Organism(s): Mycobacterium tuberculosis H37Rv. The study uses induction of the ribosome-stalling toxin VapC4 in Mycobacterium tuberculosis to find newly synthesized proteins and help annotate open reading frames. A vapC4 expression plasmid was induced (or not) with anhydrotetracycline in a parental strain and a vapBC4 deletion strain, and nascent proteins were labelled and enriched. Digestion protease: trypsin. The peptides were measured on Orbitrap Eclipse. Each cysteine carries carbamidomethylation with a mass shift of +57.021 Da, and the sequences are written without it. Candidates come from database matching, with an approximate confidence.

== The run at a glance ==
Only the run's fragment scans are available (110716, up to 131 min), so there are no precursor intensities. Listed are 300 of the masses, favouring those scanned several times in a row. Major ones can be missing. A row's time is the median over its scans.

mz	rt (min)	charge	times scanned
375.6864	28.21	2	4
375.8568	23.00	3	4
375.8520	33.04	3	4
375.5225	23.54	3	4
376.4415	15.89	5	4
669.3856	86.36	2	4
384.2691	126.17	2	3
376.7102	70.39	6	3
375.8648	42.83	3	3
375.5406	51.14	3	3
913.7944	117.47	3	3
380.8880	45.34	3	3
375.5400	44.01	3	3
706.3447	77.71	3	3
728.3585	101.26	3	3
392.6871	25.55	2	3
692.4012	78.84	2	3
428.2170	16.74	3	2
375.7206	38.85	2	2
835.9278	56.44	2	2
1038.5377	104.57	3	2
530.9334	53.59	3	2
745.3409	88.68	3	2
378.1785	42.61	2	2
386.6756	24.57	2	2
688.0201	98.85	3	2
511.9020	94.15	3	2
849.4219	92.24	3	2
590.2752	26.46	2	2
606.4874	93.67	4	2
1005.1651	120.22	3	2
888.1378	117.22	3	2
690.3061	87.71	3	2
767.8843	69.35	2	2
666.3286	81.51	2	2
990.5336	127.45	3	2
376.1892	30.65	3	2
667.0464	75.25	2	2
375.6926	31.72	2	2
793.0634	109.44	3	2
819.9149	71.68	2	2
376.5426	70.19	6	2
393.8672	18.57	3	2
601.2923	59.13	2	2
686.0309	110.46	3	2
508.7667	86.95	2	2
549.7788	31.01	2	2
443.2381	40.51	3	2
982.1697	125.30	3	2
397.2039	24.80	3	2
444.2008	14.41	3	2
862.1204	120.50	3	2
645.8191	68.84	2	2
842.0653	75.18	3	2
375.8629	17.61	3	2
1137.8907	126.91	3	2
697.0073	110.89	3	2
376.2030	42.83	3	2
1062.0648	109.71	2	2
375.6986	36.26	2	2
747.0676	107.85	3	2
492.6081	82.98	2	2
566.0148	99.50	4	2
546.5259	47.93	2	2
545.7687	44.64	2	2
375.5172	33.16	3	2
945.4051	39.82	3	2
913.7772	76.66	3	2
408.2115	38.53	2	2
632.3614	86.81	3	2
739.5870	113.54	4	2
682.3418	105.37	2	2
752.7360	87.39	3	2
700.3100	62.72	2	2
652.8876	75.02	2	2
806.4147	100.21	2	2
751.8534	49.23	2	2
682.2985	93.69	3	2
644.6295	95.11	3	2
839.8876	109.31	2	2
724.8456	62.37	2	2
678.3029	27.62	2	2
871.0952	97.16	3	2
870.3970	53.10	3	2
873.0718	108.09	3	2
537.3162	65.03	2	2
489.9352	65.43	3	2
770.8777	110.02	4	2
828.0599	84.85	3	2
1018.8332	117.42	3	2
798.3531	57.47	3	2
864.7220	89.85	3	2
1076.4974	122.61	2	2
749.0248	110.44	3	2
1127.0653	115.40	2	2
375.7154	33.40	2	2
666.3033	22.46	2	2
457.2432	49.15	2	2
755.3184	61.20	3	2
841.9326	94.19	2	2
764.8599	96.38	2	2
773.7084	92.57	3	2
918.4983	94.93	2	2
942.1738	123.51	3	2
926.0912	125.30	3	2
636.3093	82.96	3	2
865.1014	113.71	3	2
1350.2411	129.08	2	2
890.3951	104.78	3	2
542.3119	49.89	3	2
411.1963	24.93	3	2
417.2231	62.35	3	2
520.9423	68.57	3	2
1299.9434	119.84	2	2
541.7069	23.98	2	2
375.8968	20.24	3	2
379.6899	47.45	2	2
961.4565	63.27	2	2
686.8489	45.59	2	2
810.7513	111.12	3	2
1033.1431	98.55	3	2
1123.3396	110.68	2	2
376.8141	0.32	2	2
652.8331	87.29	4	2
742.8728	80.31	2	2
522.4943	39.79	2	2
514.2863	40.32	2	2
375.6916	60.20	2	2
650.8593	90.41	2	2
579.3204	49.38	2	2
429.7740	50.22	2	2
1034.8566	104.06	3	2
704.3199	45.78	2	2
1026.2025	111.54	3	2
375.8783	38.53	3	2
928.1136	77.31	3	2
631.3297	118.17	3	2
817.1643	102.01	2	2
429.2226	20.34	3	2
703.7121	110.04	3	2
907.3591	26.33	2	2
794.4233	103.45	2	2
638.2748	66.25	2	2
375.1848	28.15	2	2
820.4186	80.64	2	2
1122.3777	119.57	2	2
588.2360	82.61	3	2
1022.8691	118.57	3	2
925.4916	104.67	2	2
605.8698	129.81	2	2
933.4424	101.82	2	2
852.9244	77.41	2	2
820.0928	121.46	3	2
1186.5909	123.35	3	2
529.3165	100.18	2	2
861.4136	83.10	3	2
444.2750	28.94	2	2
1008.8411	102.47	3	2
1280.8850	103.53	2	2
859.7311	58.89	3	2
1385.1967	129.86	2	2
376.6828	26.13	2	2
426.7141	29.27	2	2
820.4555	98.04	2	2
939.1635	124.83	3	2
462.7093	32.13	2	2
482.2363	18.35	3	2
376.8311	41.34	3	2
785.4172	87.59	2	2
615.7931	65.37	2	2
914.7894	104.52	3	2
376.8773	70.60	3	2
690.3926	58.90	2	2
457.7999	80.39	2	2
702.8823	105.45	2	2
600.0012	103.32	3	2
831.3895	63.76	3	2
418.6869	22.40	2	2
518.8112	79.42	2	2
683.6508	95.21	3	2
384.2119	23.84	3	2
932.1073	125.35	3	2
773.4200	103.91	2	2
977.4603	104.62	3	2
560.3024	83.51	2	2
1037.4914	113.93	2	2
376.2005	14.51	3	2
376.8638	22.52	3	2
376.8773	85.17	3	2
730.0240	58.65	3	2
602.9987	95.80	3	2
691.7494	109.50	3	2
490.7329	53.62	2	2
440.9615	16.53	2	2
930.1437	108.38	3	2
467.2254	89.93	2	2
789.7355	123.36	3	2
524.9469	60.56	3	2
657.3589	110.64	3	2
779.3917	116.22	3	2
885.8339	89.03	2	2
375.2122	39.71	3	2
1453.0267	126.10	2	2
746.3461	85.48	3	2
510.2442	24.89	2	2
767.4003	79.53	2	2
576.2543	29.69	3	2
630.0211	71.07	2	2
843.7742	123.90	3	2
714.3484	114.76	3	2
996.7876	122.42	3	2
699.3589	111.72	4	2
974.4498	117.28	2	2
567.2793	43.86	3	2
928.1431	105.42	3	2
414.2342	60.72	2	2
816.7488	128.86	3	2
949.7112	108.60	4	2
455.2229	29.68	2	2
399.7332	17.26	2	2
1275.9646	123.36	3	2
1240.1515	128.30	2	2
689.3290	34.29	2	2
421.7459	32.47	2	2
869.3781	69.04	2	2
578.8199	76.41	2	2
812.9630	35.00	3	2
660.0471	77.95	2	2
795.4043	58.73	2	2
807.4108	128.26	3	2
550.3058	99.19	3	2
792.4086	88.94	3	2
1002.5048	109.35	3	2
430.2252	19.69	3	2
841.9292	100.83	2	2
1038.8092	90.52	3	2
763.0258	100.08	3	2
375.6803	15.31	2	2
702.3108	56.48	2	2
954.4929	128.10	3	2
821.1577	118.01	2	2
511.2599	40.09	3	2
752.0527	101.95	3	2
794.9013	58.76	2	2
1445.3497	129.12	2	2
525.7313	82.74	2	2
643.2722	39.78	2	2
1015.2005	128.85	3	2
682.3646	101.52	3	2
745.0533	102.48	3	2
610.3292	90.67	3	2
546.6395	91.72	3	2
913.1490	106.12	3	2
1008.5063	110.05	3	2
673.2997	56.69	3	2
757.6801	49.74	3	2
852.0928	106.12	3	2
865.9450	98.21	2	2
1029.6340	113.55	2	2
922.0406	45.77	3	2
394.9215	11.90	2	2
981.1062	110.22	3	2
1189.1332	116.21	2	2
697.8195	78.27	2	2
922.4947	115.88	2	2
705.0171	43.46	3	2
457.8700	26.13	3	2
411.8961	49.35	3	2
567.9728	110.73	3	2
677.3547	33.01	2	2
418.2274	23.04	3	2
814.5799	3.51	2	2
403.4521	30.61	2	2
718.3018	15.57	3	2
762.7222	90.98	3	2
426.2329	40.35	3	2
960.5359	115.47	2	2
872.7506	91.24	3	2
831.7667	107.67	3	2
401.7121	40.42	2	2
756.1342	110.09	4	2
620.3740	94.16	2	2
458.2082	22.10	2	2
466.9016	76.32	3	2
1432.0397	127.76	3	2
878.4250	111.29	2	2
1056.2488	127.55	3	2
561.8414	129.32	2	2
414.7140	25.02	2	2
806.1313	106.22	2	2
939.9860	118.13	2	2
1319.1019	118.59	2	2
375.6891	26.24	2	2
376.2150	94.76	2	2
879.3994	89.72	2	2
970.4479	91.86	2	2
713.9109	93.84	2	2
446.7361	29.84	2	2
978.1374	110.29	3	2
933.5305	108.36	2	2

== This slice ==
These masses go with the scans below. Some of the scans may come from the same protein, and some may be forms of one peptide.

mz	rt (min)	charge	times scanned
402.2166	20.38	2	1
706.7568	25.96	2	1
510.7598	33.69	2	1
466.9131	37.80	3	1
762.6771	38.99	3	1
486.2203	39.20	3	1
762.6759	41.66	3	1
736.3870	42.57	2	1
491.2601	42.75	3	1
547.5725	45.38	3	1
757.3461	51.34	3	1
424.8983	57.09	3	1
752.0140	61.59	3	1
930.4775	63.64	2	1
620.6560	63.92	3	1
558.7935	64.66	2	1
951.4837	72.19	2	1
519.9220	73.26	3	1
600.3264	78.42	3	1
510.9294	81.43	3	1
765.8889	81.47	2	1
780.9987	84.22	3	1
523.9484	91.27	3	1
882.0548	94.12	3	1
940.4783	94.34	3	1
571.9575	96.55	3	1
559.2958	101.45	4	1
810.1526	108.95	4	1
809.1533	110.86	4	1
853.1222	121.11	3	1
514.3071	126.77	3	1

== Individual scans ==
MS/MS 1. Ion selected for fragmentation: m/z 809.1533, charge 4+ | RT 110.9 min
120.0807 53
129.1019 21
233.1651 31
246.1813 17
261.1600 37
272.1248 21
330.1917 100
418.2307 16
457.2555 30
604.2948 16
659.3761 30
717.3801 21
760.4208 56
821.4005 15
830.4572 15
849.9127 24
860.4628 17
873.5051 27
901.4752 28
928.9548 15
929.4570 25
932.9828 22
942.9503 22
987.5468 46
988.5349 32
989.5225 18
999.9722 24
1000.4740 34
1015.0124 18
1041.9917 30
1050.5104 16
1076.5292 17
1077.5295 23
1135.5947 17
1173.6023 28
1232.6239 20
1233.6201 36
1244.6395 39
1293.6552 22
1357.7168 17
Candidates, best first:
  KLETGDQGASLAHFADGWNTFNLTLQGDVK	0.90
Source protein: ESX-1 secretion-associated protein EspB (espB, P9WJD9)
Labelled peaks:
  120.08 Imm-F
  129.10 y1-H2O
  246.18 y2
  272.12 internal GDV
  330.19 y6^2
  418.23 y4
  659.38 y6
  760.42 y7
  821.40 b16^2
  849.91 b17^2
  873.51 y8
  942.95 b18^2
  987.55 y9
  999.97 b19^2
  1000.47 b19^2 13C
  1041.99 b20-NH3^2
  1050.51 b20^2

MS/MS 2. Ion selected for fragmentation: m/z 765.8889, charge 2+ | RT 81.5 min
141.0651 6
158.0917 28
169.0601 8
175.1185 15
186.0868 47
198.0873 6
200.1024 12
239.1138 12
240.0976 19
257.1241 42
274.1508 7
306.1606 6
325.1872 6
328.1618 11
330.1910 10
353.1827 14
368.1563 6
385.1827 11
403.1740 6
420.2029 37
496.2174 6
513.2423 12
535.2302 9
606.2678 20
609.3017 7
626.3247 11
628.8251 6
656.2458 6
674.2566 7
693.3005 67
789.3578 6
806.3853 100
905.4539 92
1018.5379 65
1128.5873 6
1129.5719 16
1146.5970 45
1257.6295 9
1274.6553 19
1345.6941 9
Candidates, best first:
  NAAQQLVLSADNMR	0.99
Source protein: ESX-1 secretion-associated protein EspB (espB, P9WJD9)
Labelled peaks:
  158.09 a2
  169.06 b2-NH3
  175.12 y1
  186.09 b2
  200.10 internal AQ
  239.11 b3-H2O
  240.10 b3-NH3
  257.12 b3
  306.16 y2
  328.16 internal AQQ
  368.16 b4-NH3
  385.18 b4
  403.17 y3-NH3
  420.20 y3
  496.22 b5-NH3
  513.24 b5
  535.23 y4
  606.27 y5
  609.30 b6-NH3
  626.32 b6
  628.83 y11-H2O^2
  693.30 y6
  789.36 y7-NH3
  806.39 y7
  905.45 y8
  1018.54 y9
  1128.59 y10-H2O
  1129.57 y10-NH3
  1146.60 y10
  1257.63 y11-NH3
  1274.66 y11
  1345.69 y12

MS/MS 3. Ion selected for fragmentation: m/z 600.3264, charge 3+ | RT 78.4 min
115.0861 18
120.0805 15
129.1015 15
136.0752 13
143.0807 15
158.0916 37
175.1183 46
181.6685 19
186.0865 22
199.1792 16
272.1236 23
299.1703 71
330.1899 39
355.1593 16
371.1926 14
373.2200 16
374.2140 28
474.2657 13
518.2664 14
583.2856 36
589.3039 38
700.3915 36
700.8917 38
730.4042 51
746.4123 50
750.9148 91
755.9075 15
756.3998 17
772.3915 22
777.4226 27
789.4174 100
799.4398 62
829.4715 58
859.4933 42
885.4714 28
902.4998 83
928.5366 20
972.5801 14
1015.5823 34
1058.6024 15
Candidates, best first:
  (carb)-SAPTANRPAIGVFTPTR	0.85
Source protein: Probable succinate dehydrogenase [membrane anchor subunit] (Succinic dehydrogenase) (Rv0249c, O53671)
Labelled peaks:
  120.08 Imm-F
  158.09 y1-NH3
  175.12 y1
  373.22 y3
  474.27 y4
  700.39 y13^2
  700.89 y13^2 13C
  750.91 y14^2
  777.42 y7
  799.44 y15^2
  1058.60 y10

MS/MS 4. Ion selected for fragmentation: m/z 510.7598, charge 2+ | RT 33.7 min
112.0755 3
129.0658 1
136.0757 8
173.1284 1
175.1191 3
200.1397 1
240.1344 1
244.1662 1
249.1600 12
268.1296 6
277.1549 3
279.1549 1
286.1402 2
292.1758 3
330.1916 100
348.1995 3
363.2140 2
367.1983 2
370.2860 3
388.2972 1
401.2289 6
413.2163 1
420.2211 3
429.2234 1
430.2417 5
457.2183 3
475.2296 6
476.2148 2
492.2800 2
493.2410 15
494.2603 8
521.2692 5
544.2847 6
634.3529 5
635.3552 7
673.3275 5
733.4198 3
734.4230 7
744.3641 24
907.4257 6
Candidates, best first:
  LYAENPSAR	0.99
Source protein: ESX-1 secretion-associated protein EspB (espB, P9WJD9)
Labelled peaks:
  136.08 Imm-Y
  175.12 y1
  249.16 a2
  277.15 b2
  413.22 y4-NH3
  430.24 y4
  544.28 y5
  673.33 y6
  744.36 y7
  907.43 y8

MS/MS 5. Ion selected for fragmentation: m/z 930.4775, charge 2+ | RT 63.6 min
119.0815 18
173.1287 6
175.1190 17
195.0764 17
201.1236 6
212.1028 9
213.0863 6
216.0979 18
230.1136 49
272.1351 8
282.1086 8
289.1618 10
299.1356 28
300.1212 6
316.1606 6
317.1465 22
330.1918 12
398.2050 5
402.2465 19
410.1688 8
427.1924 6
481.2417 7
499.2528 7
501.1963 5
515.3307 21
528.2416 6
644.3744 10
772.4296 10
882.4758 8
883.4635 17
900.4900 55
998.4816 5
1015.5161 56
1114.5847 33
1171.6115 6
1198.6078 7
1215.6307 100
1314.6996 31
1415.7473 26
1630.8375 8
Candidates, best first:
  TQSQTVTVDQQEILNR	0.99
Source protein: ESX-1 secretion-associated protein EspB (espB, P9WJD9)
Labelled peaks:
  173.13 internal TV-CO
  175.12 y1
  201.12 internal TV
  212.10 b2-H2O
  213.09 b2-NH3
  216.10 internal QS
  230.11 b2
  272.14 y2-NH3
  289.16 y2
  299.14 b3-H2O
  300.12 b3-NH3
  317.15 b3
  402.25 y3
  427.19 b4-H2O
  499.25 y8-H2O^2
  501.20 internal DQQE
  515.33 y4
  528.24 b5-H2O
  644.37 y5
  772.43 y6
  882.48 y7-H2O
  883.46 y7-NH3
  900.49 y7
  998.48 y8-NH3
  1015.52 y8
  1114.58 y9
  1198.61 y10-NH3
  1215.63 y10
  1314.70 y11
  1415.75 y12
  1630.84 y14

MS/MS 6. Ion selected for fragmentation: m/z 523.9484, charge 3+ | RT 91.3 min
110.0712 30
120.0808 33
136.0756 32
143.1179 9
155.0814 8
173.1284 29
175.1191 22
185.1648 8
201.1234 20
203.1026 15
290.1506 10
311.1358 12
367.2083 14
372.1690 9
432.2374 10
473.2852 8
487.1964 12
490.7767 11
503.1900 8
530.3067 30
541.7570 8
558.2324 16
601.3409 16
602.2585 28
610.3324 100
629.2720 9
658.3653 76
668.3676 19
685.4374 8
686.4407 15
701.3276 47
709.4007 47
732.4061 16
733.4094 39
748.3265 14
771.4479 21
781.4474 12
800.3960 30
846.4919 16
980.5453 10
Candidates, best first:
  QAQYVAQLHVWAR	0.90
Source protein: ESX-1 secretion-associated protein EspB (espB, P9WJD9)
Labelled peaks:
  110.07 Imm-H
  136.08 Imm-Y
  175.12 y1
  311.14 b3-NH3
  432.24 y3
  490.78 y8^2
  668.37 y5
  781.45 y6
  980.55 y8
Probably co-isolated: HSYDVVVIGAGGAGLR, 3+, precursor 524.28. Ions: y5 473.29, b4 503.19, y6 530.31, y7 601.34, b5 602.26, y8 658.37, b6 701.33, y9 771.45, b7 800.40

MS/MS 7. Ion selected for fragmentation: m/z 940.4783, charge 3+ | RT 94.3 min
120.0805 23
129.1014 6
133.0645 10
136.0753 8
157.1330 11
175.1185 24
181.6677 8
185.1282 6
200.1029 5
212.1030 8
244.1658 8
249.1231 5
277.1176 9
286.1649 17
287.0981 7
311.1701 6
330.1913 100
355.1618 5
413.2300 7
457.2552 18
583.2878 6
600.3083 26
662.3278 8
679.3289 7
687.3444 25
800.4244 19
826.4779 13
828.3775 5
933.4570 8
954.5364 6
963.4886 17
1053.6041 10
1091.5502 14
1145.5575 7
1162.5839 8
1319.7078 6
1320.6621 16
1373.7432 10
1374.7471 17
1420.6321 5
Candidates, best first:
  AIADSGNSVTQTAAVIGTAQYLSPEQAR	0.90
Source protein: Serine/threonine-protein kinase PknB (pknB, P9WI81)
Labelled peaks:
  136.08 Imm-Y
  157.13 a2
  175.12 y1
  185.13 b2
  355.16 internal PEQ
  583.29 y5-NH3
  600.31 y5
  687.34 y6
  800.42 y7
  963.49 y8
  1091.55 y9
  1162.58 y10
  1320.66 y12

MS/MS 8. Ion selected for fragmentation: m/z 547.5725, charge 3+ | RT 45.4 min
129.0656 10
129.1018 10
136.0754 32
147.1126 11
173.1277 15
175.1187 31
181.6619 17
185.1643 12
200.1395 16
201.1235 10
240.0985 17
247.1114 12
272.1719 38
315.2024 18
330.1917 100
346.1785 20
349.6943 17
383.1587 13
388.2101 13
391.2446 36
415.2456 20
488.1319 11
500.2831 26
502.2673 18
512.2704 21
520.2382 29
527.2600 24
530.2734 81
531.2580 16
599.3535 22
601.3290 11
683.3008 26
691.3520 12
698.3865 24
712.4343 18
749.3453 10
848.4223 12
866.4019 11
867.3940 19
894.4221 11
Candidates, best first:
  GSQQEDEALYTEDR	0.60
Source protein: ESX-1 secretion-associated protein EspB (espB, P9WJD9), if the peptide is right
Labelled peaks:
  136.08 Imm-Y
  175.12 y1
  520.24 y4
  683.30 y5

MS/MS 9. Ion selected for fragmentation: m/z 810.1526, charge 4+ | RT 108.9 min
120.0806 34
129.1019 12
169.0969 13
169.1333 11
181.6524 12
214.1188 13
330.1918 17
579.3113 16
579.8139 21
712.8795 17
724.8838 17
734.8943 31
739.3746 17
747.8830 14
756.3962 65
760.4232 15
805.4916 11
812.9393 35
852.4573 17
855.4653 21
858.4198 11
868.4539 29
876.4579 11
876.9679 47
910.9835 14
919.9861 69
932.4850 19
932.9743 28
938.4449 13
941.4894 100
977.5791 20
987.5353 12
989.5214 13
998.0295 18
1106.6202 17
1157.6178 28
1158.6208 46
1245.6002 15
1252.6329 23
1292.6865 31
Candidates, best first: none found

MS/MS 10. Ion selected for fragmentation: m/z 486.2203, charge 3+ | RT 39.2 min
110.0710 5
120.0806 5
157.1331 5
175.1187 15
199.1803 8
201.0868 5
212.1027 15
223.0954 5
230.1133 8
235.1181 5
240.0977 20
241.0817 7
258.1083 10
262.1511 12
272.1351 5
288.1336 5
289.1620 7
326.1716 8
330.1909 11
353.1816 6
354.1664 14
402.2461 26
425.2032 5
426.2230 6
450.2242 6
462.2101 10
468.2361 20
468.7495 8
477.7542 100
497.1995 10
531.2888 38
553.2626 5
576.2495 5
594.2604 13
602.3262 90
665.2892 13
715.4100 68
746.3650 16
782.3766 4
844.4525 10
Candidates, best first:
  APHTEEPTNW(diox)SR	0.40
Source protein: RNA polymerase-binding transcription factor CarD (carD, P9WJG3), if the peptide is right
Labelled peaks:
  110.07 Imm-H
  175.12 y1
  262.15 y2
  462.21 y3-H2O
  576.25 y9^2
  594.26 y4
  665.29 b6

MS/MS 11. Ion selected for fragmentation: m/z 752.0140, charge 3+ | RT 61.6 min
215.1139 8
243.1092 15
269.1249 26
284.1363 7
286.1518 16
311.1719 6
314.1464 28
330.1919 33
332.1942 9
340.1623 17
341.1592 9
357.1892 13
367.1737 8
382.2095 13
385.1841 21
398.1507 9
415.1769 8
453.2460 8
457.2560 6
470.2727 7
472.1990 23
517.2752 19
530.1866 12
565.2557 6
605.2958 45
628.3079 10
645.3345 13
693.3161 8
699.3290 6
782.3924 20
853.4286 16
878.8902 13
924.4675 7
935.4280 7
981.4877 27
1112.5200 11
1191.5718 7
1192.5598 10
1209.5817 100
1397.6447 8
Candidates, best first:
  AGGGAALGGGGMGMPMGAAHQGQGGAK	0.99
Source protein: ESX-1 secretion-associated protein EspB (espB, P9WJD9)
Labelled peaks:
  215.11 a4
  243.11 b4
  286.15 a5
  314.15 b5
  332.19 y4
  357.19 a6
  367.17 b6-H2O
  385.18 b6
  517.28 y6
  565.26 internal PMGAAH
  605.30 y13^2
  628.31 y7-NH3
  645.33 y7
  699.33 y15^2
  782.39 y8
  853.43 y9
  878.89 y20^2
  924.47 y10
  935.43 y21^2
  981.49 y11
  1112.52 y12
  1192.56 y13-NH3
  1209.58 y13
  1397.64 y15

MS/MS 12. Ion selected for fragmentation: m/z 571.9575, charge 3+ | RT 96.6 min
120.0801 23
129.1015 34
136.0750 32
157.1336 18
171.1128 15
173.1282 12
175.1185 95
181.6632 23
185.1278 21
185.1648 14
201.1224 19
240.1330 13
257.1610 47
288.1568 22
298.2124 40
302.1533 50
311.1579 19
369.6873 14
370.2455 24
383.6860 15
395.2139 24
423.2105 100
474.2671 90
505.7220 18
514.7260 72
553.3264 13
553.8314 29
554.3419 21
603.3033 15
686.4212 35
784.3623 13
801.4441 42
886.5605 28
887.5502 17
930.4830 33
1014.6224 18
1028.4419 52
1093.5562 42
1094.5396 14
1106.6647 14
Candidates, best first:
  REHPTYEDIVGLER	0.99
Source protein: ESX-1 secretion-associated protein EspB (espB, P9WJD9)
Labelled peaks:
  136.08 Imm-Y
  171.11 internal GL
  175.12 y1
  302.15 b5-H2O^2
  311.16 b5^2
  383.69 b6-H2O^2
  395.21 a3
  423.21 b3
  474.27 y4
  505.72 b8-H2O^2
  514.73 b8^2
  603.30 b5-H2O
  686.42 y6
  784.36 b6
  801.44 y7
  930.48 y8
  1028.44 b8
  1093.56 y9

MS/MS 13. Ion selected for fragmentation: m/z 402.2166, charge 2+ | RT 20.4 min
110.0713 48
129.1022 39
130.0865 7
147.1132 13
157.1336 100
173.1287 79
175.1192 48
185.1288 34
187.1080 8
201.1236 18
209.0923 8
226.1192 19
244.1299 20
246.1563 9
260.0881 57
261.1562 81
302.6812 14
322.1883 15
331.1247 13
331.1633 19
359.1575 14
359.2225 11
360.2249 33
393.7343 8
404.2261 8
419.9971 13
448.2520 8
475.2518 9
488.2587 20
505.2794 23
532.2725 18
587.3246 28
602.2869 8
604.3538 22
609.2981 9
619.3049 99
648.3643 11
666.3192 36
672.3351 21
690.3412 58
Candidates, best first:
  LASGDVNK	0.99
Source protein: RNA polymerase-binding transcription factor CarD (carD, P9WJG3)
Labelled peaks:
  129.10 y1-H2O
  130.09 y1-NH3
  147.11 y1
  157.13 a2
  185.13 b2
  244.13 y2-NH3
  260.09 internal SGD
  261.16 y2
  331.12 internal ASGD
  359.16 internal SGDV
  360.22 y3
  475.25 y4
  532.27 y5
  619.30 y6
  672.34 y7-H2O
  690.34 y7

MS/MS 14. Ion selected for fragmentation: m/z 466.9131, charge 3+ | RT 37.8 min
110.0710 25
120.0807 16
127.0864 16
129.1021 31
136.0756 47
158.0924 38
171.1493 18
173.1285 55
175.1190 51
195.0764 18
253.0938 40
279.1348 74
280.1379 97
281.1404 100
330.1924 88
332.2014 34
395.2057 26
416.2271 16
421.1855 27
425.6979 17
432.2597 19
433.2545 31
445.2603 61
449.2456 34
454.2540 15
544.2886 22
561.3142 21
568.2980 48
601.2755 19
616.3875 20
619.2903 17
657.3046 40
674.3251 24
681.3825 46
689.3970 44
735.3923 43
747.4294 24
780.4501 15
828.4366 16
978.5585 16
Candidates, best first:
  HDPAPTVLNAHAR	0.99
Source protein: Probable oxalyl-CoA decarboxylase OxcA (oxcA, O53639)
Labelled peaks:
  110.07 Imm-H
  158.09 y1-NH3
  175.12 y1
  253.09 b2
  416.23 b8^2
  421.19 b4
  454.25 y4
  568.30 y5
  601.28 b6-H2O
  619.29 b6
  681.38 y6
  780.45 y7
  978.56 y9

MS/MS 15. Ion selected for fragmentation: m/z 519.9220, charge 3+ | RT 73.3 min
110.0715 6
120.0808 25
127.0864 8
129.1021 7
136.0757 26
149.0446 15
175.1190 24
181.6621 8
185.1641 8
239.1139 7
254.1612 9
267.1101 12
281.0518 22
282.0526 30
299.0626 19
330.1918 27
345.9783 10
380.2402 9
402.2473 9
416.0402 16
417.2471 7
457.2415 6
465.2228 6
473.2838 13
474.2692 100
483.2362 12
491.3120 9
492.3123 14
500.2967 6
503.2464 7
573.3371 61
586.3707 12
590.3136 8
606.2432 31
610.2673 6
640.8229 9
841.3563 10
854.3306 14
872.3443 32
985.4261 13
Compared with scan 12, this peptide measures about 156.11 Da lighter. Recurring here: scan 12's y1 and y4. Shifted by that mass: scan 12's b3 to 267.11 (b2 here), b8 to 872.34 (b7 here).
Candidates, best first:
  EHPTYEDIVGLER	0.99
Source protein: ESX-1 secretion-associated protein EspB (espB, P9WJD9)
Labelled peaks:
  110.07 Imm-H
  136.08 Imm-Y
  175.12 y1
  239.11 a2
  267.11 b2
  417.25 y3
  457.24 y4-NH3
  474.27 y4
  573.34 y5
  606.24 internal PTYED
  610.27 b5-H2O
  854.33 b7-H2O
  872.34 b7
  985.43 b8

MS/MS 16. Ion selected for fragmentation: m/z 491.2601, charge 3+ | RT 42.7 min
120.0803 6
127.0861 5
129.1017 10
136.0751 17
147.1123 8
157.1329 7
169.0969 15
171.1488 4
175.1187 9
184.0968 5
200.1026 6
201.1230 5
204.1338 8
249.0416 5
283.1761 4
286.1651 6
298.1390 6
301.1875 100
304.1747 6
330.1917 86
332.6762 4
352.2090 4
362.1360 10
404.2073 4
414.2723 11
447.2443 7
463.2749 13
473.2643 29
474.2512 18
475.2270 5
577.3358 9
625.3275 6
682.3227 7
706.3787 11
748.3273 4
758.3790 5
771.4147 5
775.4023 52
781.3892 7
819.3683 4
Candidates, best first:
  VVYQNPPAGTGVNR	0.60
Source protein: Serine/threonine-protein kinase PknB (pknB, P9WI81), if the peptide is right
Labelled peaks:
  136.08 Imm-Y
  171.15 a2
  175.12 y1
  771.41 y8
  781.39 b7-NH3

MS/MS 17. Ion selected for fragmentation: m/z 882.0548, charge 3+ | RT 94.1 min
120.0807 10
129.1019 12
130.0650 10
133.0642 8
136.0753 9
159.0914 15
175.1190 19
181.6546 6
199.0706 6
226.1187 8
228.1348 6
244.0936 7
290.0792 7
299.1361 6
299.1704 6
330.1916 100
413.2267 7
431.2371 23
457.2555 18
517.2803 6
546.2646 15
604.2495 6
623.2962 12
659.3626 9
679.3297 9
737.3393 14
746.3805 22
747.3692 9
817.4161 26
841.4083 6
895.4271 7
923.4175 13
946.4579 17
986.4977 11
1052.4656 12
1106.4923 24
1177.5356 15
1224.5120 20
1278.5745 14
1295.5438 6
Candidates, best first:
  FRGFDNWEGDAATACEASLDQQR	0.99
Source protein: ESX-1 secretion-associated protein EspB (espB, P9WJD9)
Labelled peaks:
  120.08 Imm-F
  159.09 Imm-W
  175.12 y1
  244.09 internal DQ
  290.08 internal CE
  413.23 y3-H2O
  431.24 y3
  546.26 y4
  604.25 b10-NH3^2
  623.30 b5
  737.34 b6
  746.38 y6
  817.42 y7
  895.43 a7
  923.42 b7
  946.46 y8
  1052.47 b8
  1106.49 y9
  1177.54 y10
  1224.51 b10
  1278.57 y11
  1295.54 b11

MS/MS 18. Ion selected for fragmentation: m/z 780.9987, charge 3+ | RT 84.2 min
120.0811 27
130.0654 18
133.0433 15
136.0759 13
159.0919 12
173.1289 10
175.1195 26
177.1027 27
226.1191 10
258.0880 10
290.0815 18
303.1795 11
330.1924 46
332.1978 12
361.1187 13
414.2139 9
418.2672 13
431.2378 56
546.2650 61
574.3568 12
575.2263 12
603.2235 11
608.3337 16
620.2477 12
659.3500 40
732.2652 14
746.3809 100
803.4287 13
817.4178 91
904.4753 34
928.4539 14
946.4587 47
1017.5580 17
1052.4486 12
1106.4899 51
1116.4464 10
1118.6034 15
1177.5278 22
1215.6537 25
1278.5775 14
Relative to scan 17, this peptide measures about 303.17 Da lighter. Shared peaks include that scan's y3, y4, y6, y7, y8, y9, y10 and y11. Shifted by that mass: scan 17's b7 to 620.25 (b5 here).
Candidates, best first:
  GFDNWEGDAATACEASLDQQR	0.99
Source protein: ESX-1 secretion-associated protein EspB (espB, P9WJD9)
Labelled peaks:
  120.08 Imm-F
  133.04 Imm-C(cam)
  159.09 Imm-W
  175.12 y1
  177.10 a2
  290.08 internal CE
  303.18 y2
  361.12 internal ACE
  414.21 y3-NH3
  431.24 y3
  546.27 y4
  603.22 b5-NH3
  620.25 b5
  659.35 y5
  732.27 b6-NH3
  746.38 y6
  817.42 y7
  928.45 y8-H2O
  946.46 y8
  1106.49 y9
  1177.53 y10
  1278.58 y11

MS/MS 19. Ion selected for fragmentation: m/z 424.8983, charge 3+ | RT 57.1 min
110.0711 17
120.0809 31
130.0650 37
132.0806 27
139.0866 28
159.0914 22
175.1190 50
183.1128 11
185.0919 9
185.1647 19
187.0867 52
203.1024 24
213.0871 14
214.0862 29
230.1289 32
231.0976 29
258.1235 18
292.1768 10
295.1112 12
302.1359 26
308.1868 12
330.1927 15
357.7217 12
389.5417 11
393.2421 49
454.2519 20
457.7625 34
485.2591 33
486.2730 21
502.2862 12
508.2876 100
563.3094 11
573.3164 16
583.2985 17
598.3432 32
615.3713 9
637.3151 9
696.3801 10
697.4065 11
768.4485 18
Candidates, best first:
  AWTEAVIGNRR	0.99
Source protein: ESX-1 secretion-associated protein EspB (espB, P9WJD9)
Labelled peaks:
  159.09 Imm-W
  175.12 y1
  203.10 internal TE-CO
  213.09 internal TE-H2O
  230.13 a2
  231.10 internal TE
  258.12 b2
  302.14 internal TEA
  308.19 y5^2
  357.72 y6^2
  393.24 y7^2
  457.76 y8^2
  485.26 y4-NH3
  502.29 y4
  508.29 y9^2
  598.34 y5-NH3
  615.37 y5
  697.41 y6-NH3
  768.45 y7-NH3

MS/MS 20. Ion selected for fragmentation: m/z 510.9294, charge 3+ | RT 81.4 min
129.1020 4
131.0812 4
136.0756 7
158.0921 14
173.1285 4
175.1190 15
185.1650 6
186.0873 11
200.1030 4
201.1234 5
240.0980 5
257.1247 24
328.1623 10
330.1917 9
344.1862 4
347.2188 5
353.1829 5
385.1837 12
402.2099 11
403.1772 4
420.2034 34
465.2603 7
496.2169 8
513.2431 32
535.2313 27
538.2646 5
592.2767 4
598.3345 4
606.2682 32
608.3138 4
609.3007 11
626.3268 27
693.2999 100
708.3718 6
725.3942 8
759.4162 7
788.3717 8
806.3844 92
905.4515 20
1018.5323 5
The same neutral mass as scan 2, in a different charge state and at about the same time. Shared peaks include scan 2's y1, y3, y4, y5, y6, y7, y8 and y9.
Candidates, best first:
  NAAQQLVLSADNMR	0.99
Source protein: ESX-1 secretion-associated protein EspB (espB, P9WJD9)
Labelled peaks:
  158.09 a2
  173.13 internal LS-CO
  175.12 y1
  186.09 b2
  200.10 internal AQ
  201.12 internal LS
  240.10 b3-NH3
  257.12 b3
  328.16 internal AQQ
  385.18 b4
  403.18 y3-NH3
  420.20 y3
  496.22 b5-NH3
  513.24 b5
  535.23 y4
  598.33 a6
  606.27 y5
  608.31 b6-H2O
  609.30 b6-NH3
  626.33 b6
  693.30 y6
  708.37 b7-NH3
  725.39 b7
  788.37 y7-H2O
  806.38 y7
  905.45 y8
  1018.53 y9

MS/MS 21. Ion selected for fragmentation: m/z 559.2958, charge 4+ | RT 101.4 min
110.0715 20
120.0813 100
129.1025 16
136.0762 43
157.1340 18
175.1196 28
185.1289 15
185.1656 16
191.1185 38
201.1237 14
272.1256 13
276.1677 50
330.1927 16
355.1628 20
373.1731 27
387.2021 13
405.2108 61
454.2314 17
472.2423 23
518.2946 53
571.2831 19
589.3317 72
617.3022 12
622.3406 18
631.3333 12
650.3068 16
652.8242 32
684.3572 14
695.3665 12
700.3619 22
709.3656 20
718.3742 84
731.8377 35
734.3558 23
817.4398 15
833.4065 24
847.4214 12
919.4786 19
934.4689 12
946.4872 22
Candidates, best first:
  VGDTVVYPHHGAALVEAIETR	0.99
Source protein: RNA polymerase-binding transcription factor CarD (carD, P9WJG3)
Labelled peaks:
  110.07 Imm-H
  129.10 a2
  136.08 Imm-Y
  157.13 internal AL-CO
  175.12 y1
  185.13 internal AL
  201.12 internal TV
  272.13 b3
  276.17 y2
  355.16 b4-H2O
  373.17 b4
  387.20 y3-H2O
  405.21 y3
  454.23 b5-H2O
  472.24 b5
  518.29 y4
  589.33 y5
  617.30 b12^2
  652.82 b13^2
  700.36 y6-H2O
  709.37 b14^2
  718.37 y6
  817.44 y7

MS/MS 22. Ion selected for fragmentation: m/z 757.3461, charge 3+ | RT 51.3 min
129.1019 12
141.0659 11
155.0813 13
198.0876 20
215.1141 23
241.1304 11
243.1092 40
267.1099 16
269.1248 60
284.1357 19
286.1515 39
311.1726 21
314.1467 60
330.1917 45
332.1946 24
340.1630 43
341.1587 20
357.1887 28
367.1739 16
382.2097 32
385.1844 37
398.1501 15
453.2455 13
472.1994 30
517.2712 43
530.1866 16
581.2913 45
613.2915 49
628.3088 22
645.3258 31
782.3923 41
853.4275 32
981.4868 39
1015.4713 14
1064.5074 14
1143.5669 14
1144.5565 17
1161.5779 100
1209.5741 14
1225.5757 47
Relative to scan 11, the neutral mass is about 16.00 Da heavier. Recurring here: that scan's b5, b6, y4, y6, y7, y8, y9 and y11. Shifted by that mass, divided by the ion's charge: that scan's y13 to 1225.58, y13^2 to 613.29.
Candidates, best first:
  AGGGAALGGGGMGMPM(ox)GAAHQGQGGAK	0.90
Source protein: ESX-1 secretion-associated protein EspB (espB, P9WJD9)
Labelled peaks:
  129.10 y1-H2O
  215.11 a4
  243.11 b4
  286.15 a5
  314.15 b5
  332.19 y4
  357.19 a6
  367.17 b6-H2O
  385.18 b6
  517.27 y6
  581.29 y13-CH4SO^2
  613.29 y13^2
  628.31 y7-NH3
  645.33 y7
  782.39 y8
  853.43 y9
  981.49 y11
  1161.58 y13-CH4SO
  1225.58 y13

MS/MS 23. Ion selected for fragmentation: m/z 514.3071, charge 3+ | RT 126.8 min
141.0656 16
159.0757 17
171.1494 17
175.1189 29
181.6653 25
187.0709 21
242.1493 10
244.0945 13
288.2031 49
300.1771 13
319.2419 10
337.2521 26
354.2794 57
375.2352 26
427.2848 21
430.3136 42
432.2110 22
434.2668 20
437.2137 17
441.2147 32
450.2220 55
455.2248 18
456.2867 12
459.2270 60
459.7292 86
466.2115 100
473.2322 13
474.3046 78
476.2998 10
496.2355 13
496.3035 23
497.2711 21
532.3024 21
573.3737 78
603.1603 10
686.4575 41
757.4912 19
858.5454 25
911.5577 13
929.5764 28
Candidates, best first:
  GEGLAAIATALVVSLR	0.99
Source protein: 2-C-methyl-D-erythritol 2,4-cyclodiphosphate synthase (ispF, P9WKG5)
Labelled peaks:
  159.08 a2
  175.12 y1
  187.07 b2
  242.15 internal GLA
  244.09 b3
  288.20 y2
  375.24 y3
  456.29 y4-H2O
  474.30 y4
  573.37 y5
  686.46 y6
  757.49 y7
  858.55 y8
  911.56 y9-H2O
  929.58 y9

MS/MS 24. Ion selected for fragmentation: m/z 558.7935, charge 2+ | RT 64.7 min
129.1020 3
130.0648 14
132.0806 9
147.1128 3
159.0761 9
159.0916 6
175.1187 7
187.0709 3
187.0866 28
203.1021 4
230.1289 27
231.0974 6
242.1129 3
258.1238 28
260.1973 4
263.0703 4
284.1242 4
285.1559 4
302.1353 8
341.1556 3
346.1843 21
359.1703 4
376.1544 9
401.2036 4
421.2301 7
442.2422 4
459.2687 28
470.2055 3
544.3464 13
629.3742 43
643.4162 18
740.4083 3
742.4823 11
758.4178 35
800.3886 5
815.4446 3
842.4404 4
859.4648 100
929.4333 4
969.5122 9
Relative to scan 19, the neutral mass is about 156.10 Da lighter. The peaks in common include scan 19's b2 and y1. Shifted by that mass: that scan's y4 to 346.18 (y3 here), y5 to 459.27 (y4 here).
Candidates, best first:
  AWTEAVIGNR	0.99
Source protein: ESX-1 secretion-associated protein EspB (espB, P9WJD9)
Labelled peaks:
  159.09 Imm-W
  175.12 y1
  203.10 internal TE-CO
  230.13 a2
  231.10 internal TE
  258.12 b2
  284.12 internal TEA-H2O
  285.16 internal IGN
  302.14 internal TEA
  346.18 y3
  359.17 b3
  401.20 internal TEAV
  421.23 y8-H2O^2
  442.24 y4-NH3
  459.27 y4
  470.21 b4-H2O
  629.37 y6
  740.41 y7-H2O
  758.42 y7
  842.44 y8-NH3
  859.46 y8
Probably co-isolated: LDM(ox)VVGGAVLK, 2+, precursor 559.32. Ions: y1 147.11, y2 260.20, b3 376.15, y6 544.35, y7 643.42, y8 742.48

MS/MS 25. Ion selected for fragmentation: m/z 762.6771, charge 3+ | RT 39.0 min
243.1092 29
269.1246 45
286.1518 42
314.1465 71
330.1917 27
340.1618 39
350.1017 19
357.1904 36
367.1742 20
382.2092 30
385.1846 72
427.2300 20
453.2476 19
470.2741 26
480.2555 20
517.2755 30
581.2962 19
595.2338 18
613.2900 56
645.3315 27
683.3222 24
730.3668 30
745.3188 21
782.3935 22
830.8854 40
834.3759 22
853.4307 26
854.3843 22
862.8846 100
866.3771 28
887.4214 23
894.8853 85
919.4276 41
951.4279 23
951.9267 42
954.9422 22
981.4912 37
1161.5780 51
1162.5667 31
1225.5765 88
Against scan 22, the neutral mass is about 15.99 Da heavier. Shared peaks include that scan's b6, y6, y7, y8, y9, y11, y13 and y13^2.
Candidates, best first:
  AGGGAALGGGGM(ox)GMPM(ox)GAAHQGQGGAK	0.55
  AGGGAALGGGGMGM(ox)PM(ox)GAAHQGQGGAK	0.35
The peaks do not settle the modification site.
Source protein: ESX-1 secretion-associated protein EspB (espB, P9WJD9)
Labelled peaks (top candidate):
  243.11 b4
  286.15 a5
  314.15 b5
  357.19 a6
  367.17 b6-H2O
  385.18 b6
  480.26 b7-H2O
  517.28 y6
  581.30 y13-CH4SO^2
  613.29 y13^2
  645.33 y7
  782.39 y8
  834.38 y19-CH4SO^2
  853.43 y9
  862.88 y20-CH4SO^2
  866.38 y19^2
  894.89 y20^2
  919.43 y21-CH4SO^2
  951.43 y21^2
  951.93 y21^2 13C
  981.49 y11
  1161.58 y13-CH4SO
  1225.58 y13

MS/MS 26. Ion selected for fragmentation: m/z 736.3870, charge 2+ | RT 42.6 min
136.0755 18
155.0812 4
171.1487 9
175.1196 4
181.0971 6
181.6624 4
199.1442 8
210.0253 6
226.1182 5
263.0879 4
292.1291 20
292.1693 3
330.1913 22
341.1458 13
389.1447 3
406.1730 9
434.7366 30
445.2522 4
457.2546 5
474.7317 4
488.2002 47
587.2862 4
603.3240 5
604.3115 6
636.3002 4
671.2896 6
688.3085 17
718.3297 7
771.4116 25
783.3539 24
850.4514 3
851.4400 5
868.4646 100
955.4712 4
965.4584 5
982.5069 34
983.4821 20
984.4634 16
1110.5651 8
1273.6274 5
Candidates, best first:
  VVYQNPPAGTGVNR	0.99
Source protein: Serine/threonine-protein kinase PknB (pknB, P9WI81)
Labelled peaks:
  136.08 Imm-Y
  171.15 a2
  175.12 y1
  199.14 b2
  226.12 internal PAG
  292.13 internal YQ
  406.17 internal YQN
  434.74 y9^2
  445.25 y4
  587.29 b5-NH3
  603.32 y6
  604.31 b5
  771.41 y8
  850.45 y9-H2O
  851.44 b8-H2O
  868.46 y9
  982.51 y10
  1110.57 y11
  1273.63 y12

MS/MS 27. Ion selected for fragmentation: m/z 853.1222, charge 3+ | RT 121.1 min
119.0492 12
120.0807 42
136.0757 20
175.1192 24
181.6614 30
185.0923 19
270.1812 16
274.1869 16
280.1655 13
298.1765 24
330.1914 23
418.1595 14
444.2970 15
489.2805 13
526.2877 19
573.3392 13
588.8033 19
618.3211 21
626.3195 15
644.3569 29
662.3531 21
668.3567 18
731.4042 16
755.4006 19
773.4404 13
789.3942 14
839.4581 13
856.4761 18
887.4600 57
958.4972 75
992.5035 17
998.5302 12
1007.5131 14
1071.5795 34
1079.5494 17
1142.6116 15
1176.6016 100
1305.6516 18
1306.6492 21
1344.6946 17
Candidates, best first:
  TSNDLLLVPSIVEPSNFLENISR	0.90
Source protein: Uncharacterized protein (Rv2336, P95232)
Labelled peaks:
  120.08 Imm-F
  175.12 y1
  280.17 internal PSI-H2O
  298.18 internal PSI
  418.16 b4
  489.28 y4
  526.29 internal PSIVE
  588.80 y10^2
  618.32 y5
  626.32 b6-H2O
  731.40 y6
  839.46 b8-NH3
  856.48 b8
  992.50 y8
  1079.55 y9
  1176.60 y10
  1305.65 y11
  1306.65 y11 13C
Probably co-isolated: TSVQFVGPLSVVDSALADQAEAVVR, 3+, precursor 853.46. Ions: y2 274.19, y5 573.34, b6 662.35, y8 887.46, y9 958.50, y10 1071.58, y11 1142.61

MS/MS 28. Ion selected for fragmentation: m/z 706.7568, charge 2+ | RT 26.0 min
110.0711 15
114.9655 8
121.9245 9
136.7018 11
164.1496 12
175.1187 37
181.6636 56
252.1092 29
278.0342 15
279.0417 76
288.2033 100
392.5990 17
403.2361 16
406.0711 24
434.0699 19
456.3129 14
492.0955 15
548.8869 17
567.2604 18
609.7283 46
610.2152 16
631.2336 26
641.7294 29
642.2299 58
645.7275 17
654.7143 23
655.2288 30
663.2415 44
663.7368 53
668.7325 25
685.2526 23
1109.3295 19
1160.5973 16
Candidates, best first: unassigned

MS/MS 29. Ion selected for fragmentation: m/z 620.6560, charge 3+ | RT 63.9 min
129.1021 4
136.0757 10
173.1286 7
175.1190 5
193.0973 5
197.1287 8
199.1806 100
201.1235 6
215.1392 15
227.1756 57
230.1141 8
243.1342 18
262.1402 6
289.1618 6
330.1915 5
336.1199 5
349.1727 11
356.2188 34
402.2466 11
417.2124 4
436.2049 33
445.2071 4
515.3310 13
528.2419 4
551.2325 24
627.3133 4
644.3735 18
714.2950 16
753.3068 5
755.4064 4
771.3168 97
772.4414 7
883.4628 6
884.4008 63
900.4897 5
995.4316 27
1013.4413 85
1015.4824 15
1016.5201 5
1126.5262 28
The same neutral mass as scan 5, at another charge and at about the same time. Recurring here: that scan's b2, y1, y2, y3, y4, y5, y6 and y7.
Candidates, best first:
  TQSQTVTVDQQEILNR	0.90
Source protein: ESX-1 secretion-associated protein EspB (espB, P9WJD9)
Labelled peaks:
  175.12 y1
  230.11 b2
  289.16 y2
  402.25 y3
  417.21 a4
  445.21 b4
  515.33 y4
  528.24 b5-H2O
  627.31 b6-H2O
  644.37 y5
  755.41 y6-NH3
  772.44 y6
  883.46 y7-NH3
  900.49 y7
Probably co-isolated: ILEIGYDSSDK, 2+, precursor 620.31. Ions: b2 227.18, y2 262.14, y3 349.17, b3 356.22, y4 436.20, y5 551.23, y6 714.30, y7 771.32, y8 884.40, y9 1013.44, y10 1126.53

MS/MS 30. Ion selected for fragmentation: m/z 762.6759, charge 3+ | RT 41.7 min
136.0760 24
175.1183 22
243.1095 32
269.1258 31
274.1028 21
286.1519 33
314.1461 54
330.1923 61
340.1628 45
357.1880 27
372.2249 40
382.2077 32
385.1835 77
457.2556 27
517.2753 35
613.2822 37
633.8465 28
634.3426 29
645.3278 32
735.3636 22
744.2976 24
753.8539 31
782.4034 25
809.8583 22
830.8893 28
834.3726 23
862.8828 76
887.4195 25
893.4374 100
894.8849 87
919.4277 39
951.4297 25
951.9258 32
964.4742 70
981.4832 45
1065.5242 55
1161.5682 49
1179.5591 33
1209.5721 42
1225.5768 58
Candidates, best first:
  AGGGAALGGGGM(ox)GMPM(ox)GAAHQGQGGAK	0.50
  AGGGAALGGGGMGM(ox)PM(ox)GAAHQGQGGAK	0.35
The peaks do not settle the modification site.
Source protein: ESX-1 secretion-associated protein EspB (espB, P9WJD9)
Labelled peaks (top candidate):
  243.11 b4
  286.15 a5
  314.15 b5
  357.19 a6
  385.18 b6
  517.28 y6
  613.28 y13^2
  645.33 y7
  782.40 y8
  862.88 y20-CH4SO^2
  894.88 y20^2
  919.43 y21-CH4SO^2
  951.43 y21^2
  951.93 y21^2 13C
  964.47 y11-NH3
  981.48 y11
  1225.58 y13

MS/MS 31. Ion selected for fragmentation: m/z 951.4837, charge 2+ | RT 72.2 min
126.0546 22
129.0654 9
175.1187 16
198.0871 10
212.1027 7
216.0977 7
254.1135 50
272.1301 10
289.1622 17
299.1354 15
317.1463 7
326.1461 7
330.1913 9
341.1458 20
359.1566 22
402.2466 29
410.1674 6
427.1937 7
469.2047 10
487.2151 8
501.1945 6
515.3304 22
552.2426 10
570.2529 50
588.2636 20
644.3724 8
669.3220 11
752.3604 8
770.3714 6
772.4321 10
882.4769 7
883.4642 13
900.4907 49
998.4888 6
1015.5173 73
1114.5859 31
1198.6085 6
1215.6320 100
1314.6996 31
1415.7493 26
Against scan 29, the neutral mass is about 42.01 Da heavier. The peaks in common include that scan's y1, y2, y3, y4, y5, y6 and y7. Shifted by that mass: that scan's b4 to 487.22.
Candidates, best first:
  (ac)-TQSQTVTVDQQEILNR	0.99
Source protein: ESX-1 secretion-associated protein EspB (espB, P9WJD9)
Labelled peaks:
  175.12 y1
  198.09 internal QS-H2O
  216.10 internal QS
  254.11 b2-H2O
  289.16 y2
  299.14 internal SQT-H2O
  317.15 internal SQT
  341.15 b3-H2O
  359.16 b3
  402.25 y3
  469.20 b4-H2O
  487.22 b4
  501.19 internal DQQE
  515.33 y4
  570.25 b5-H2O
  588.26 b5
  644.37 y5
  669.32 b6-H2O
  770.37 b7-H2O
  772.43 y6
  882.48 y7-H2O
  883.46 y7-NH3
  900.49 y7
  998.49 y8-NH3
  1015.52 y8
  1114.59 y9
  1198.61 y10-NH3
  1215.63 y10
  1314.70 y11
  1415.75 y12

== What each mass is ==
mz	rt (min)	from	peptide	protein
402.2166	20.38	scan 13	LASGDVNK	carD
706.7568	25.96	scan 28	not assigned	-
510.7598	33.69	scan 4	LYAENPSAR	espB
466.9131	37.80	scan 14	HDPAPTVLNAHAR	oxcA
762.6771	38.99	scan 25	AGGGAALGGGGM(ox)GMPM(ox)GAAHQGQGGAK (site uncertain)	espB
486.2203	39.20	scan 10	APHTEEPTNW(diox)SR (only a guess)	carD, if the peptide is right
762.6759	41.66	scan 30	AGGGAALGGGGM(ox)GMPM(ox)GAAHQGQGGAK (site uncertain)	espB
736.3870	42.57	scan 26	VVYQNPPAGTGVNR	pknB
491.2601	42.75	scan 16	VVYQNPPAGTGVNR (uncertain)	pknB, if the peptide is right
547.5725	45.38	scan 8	GSQQEDEALYTEDR (uncertain)	espB, if the peptide is right
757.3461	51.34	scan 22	AGGGAALGGGGMGMPM(ox)GAAHQGQGGAK	espB
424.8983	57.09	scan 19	AWTEAVIGNRR	espB
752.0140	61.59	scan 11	AGGGAALGGGGMGMPMGAAHQGQGGAK	espB
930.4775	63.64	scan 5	TQSQTVTVDQQEILNR	espB
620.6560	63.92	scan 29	TQSQTVTVDQQEILNR	espB
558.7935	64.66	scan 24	AWTEAVIGNR	espB
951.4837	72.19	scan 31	(ac)-TQSQTVTVDQQEILNR	espB
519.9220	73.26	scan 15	EHPTYEDIVGLER	espB
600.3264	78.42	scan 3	(carb)-SAPTANRPAIGVFTPTR	Probable succinate dehydrogenase [membrane anchor subunit] (Succinic dehydrogenase) (O53671)
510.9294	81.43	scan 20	NAAQQLVLSADNMR	espB
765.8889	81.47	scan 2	NAAQQLVLSADNMR	espB
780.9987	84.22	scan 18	GFDNWEGDAATACEASLDQQR	espB
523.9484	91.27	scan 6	QAQYVAQLHVWAR	espB
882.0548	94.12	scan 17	FRGFDNWEGDAATACEASLDQQR	espB
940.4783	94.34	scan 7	AIADSGNSVTQTAAVIGTAQYLSPEQAR	pknB
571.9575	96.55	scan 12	REHPTYEDIVGLER	espB
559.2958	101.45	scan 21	VGDTVVYPHHGAALVEAIETR	carD
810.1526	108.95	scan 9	not assigned	-
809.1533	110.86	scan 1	KLETGDQGASLAHFADGWNTFNLTLQGDVK	espB
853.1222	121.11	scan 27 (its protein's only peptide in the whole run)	TSNDLLLVPSIVEPSNFLENISR	Uncharacterized protein (P95232) (rests on one peptide)
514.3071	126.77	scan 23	GEGLAAIATALVVSLR	ispF

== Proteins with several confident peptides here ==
- Scans 1, 2, 4, 5, 6, 11, 12, 15, 17, 18, 19, 20, 22, 24, 25, 29, 30 and 31: 12 peptides of ESX-1 secretion-associated protein EspB (espB, P9WJD9). These scans cover residues 2-17, 44-57, 139-168, 170-192, 208-243, 399-425 and 442-452 of its 460 residues. Scan 8 may belong here too.
- Scans 7 and 26: 2 peptides of Serine/threonine-protein kinase PknB (pknB, P9WI81). These scans cover residues 162-189 and 603-616 of its 626 residues. Scan 16 may belong here too.
- Scans 13 and 21: 2 peptides of RNA polymerase-binding transcription factor CarD (carD, P9WJG3). These scans cover residues 5-25 and 96-103 of its 162 residues. Scan 10 may belong here too.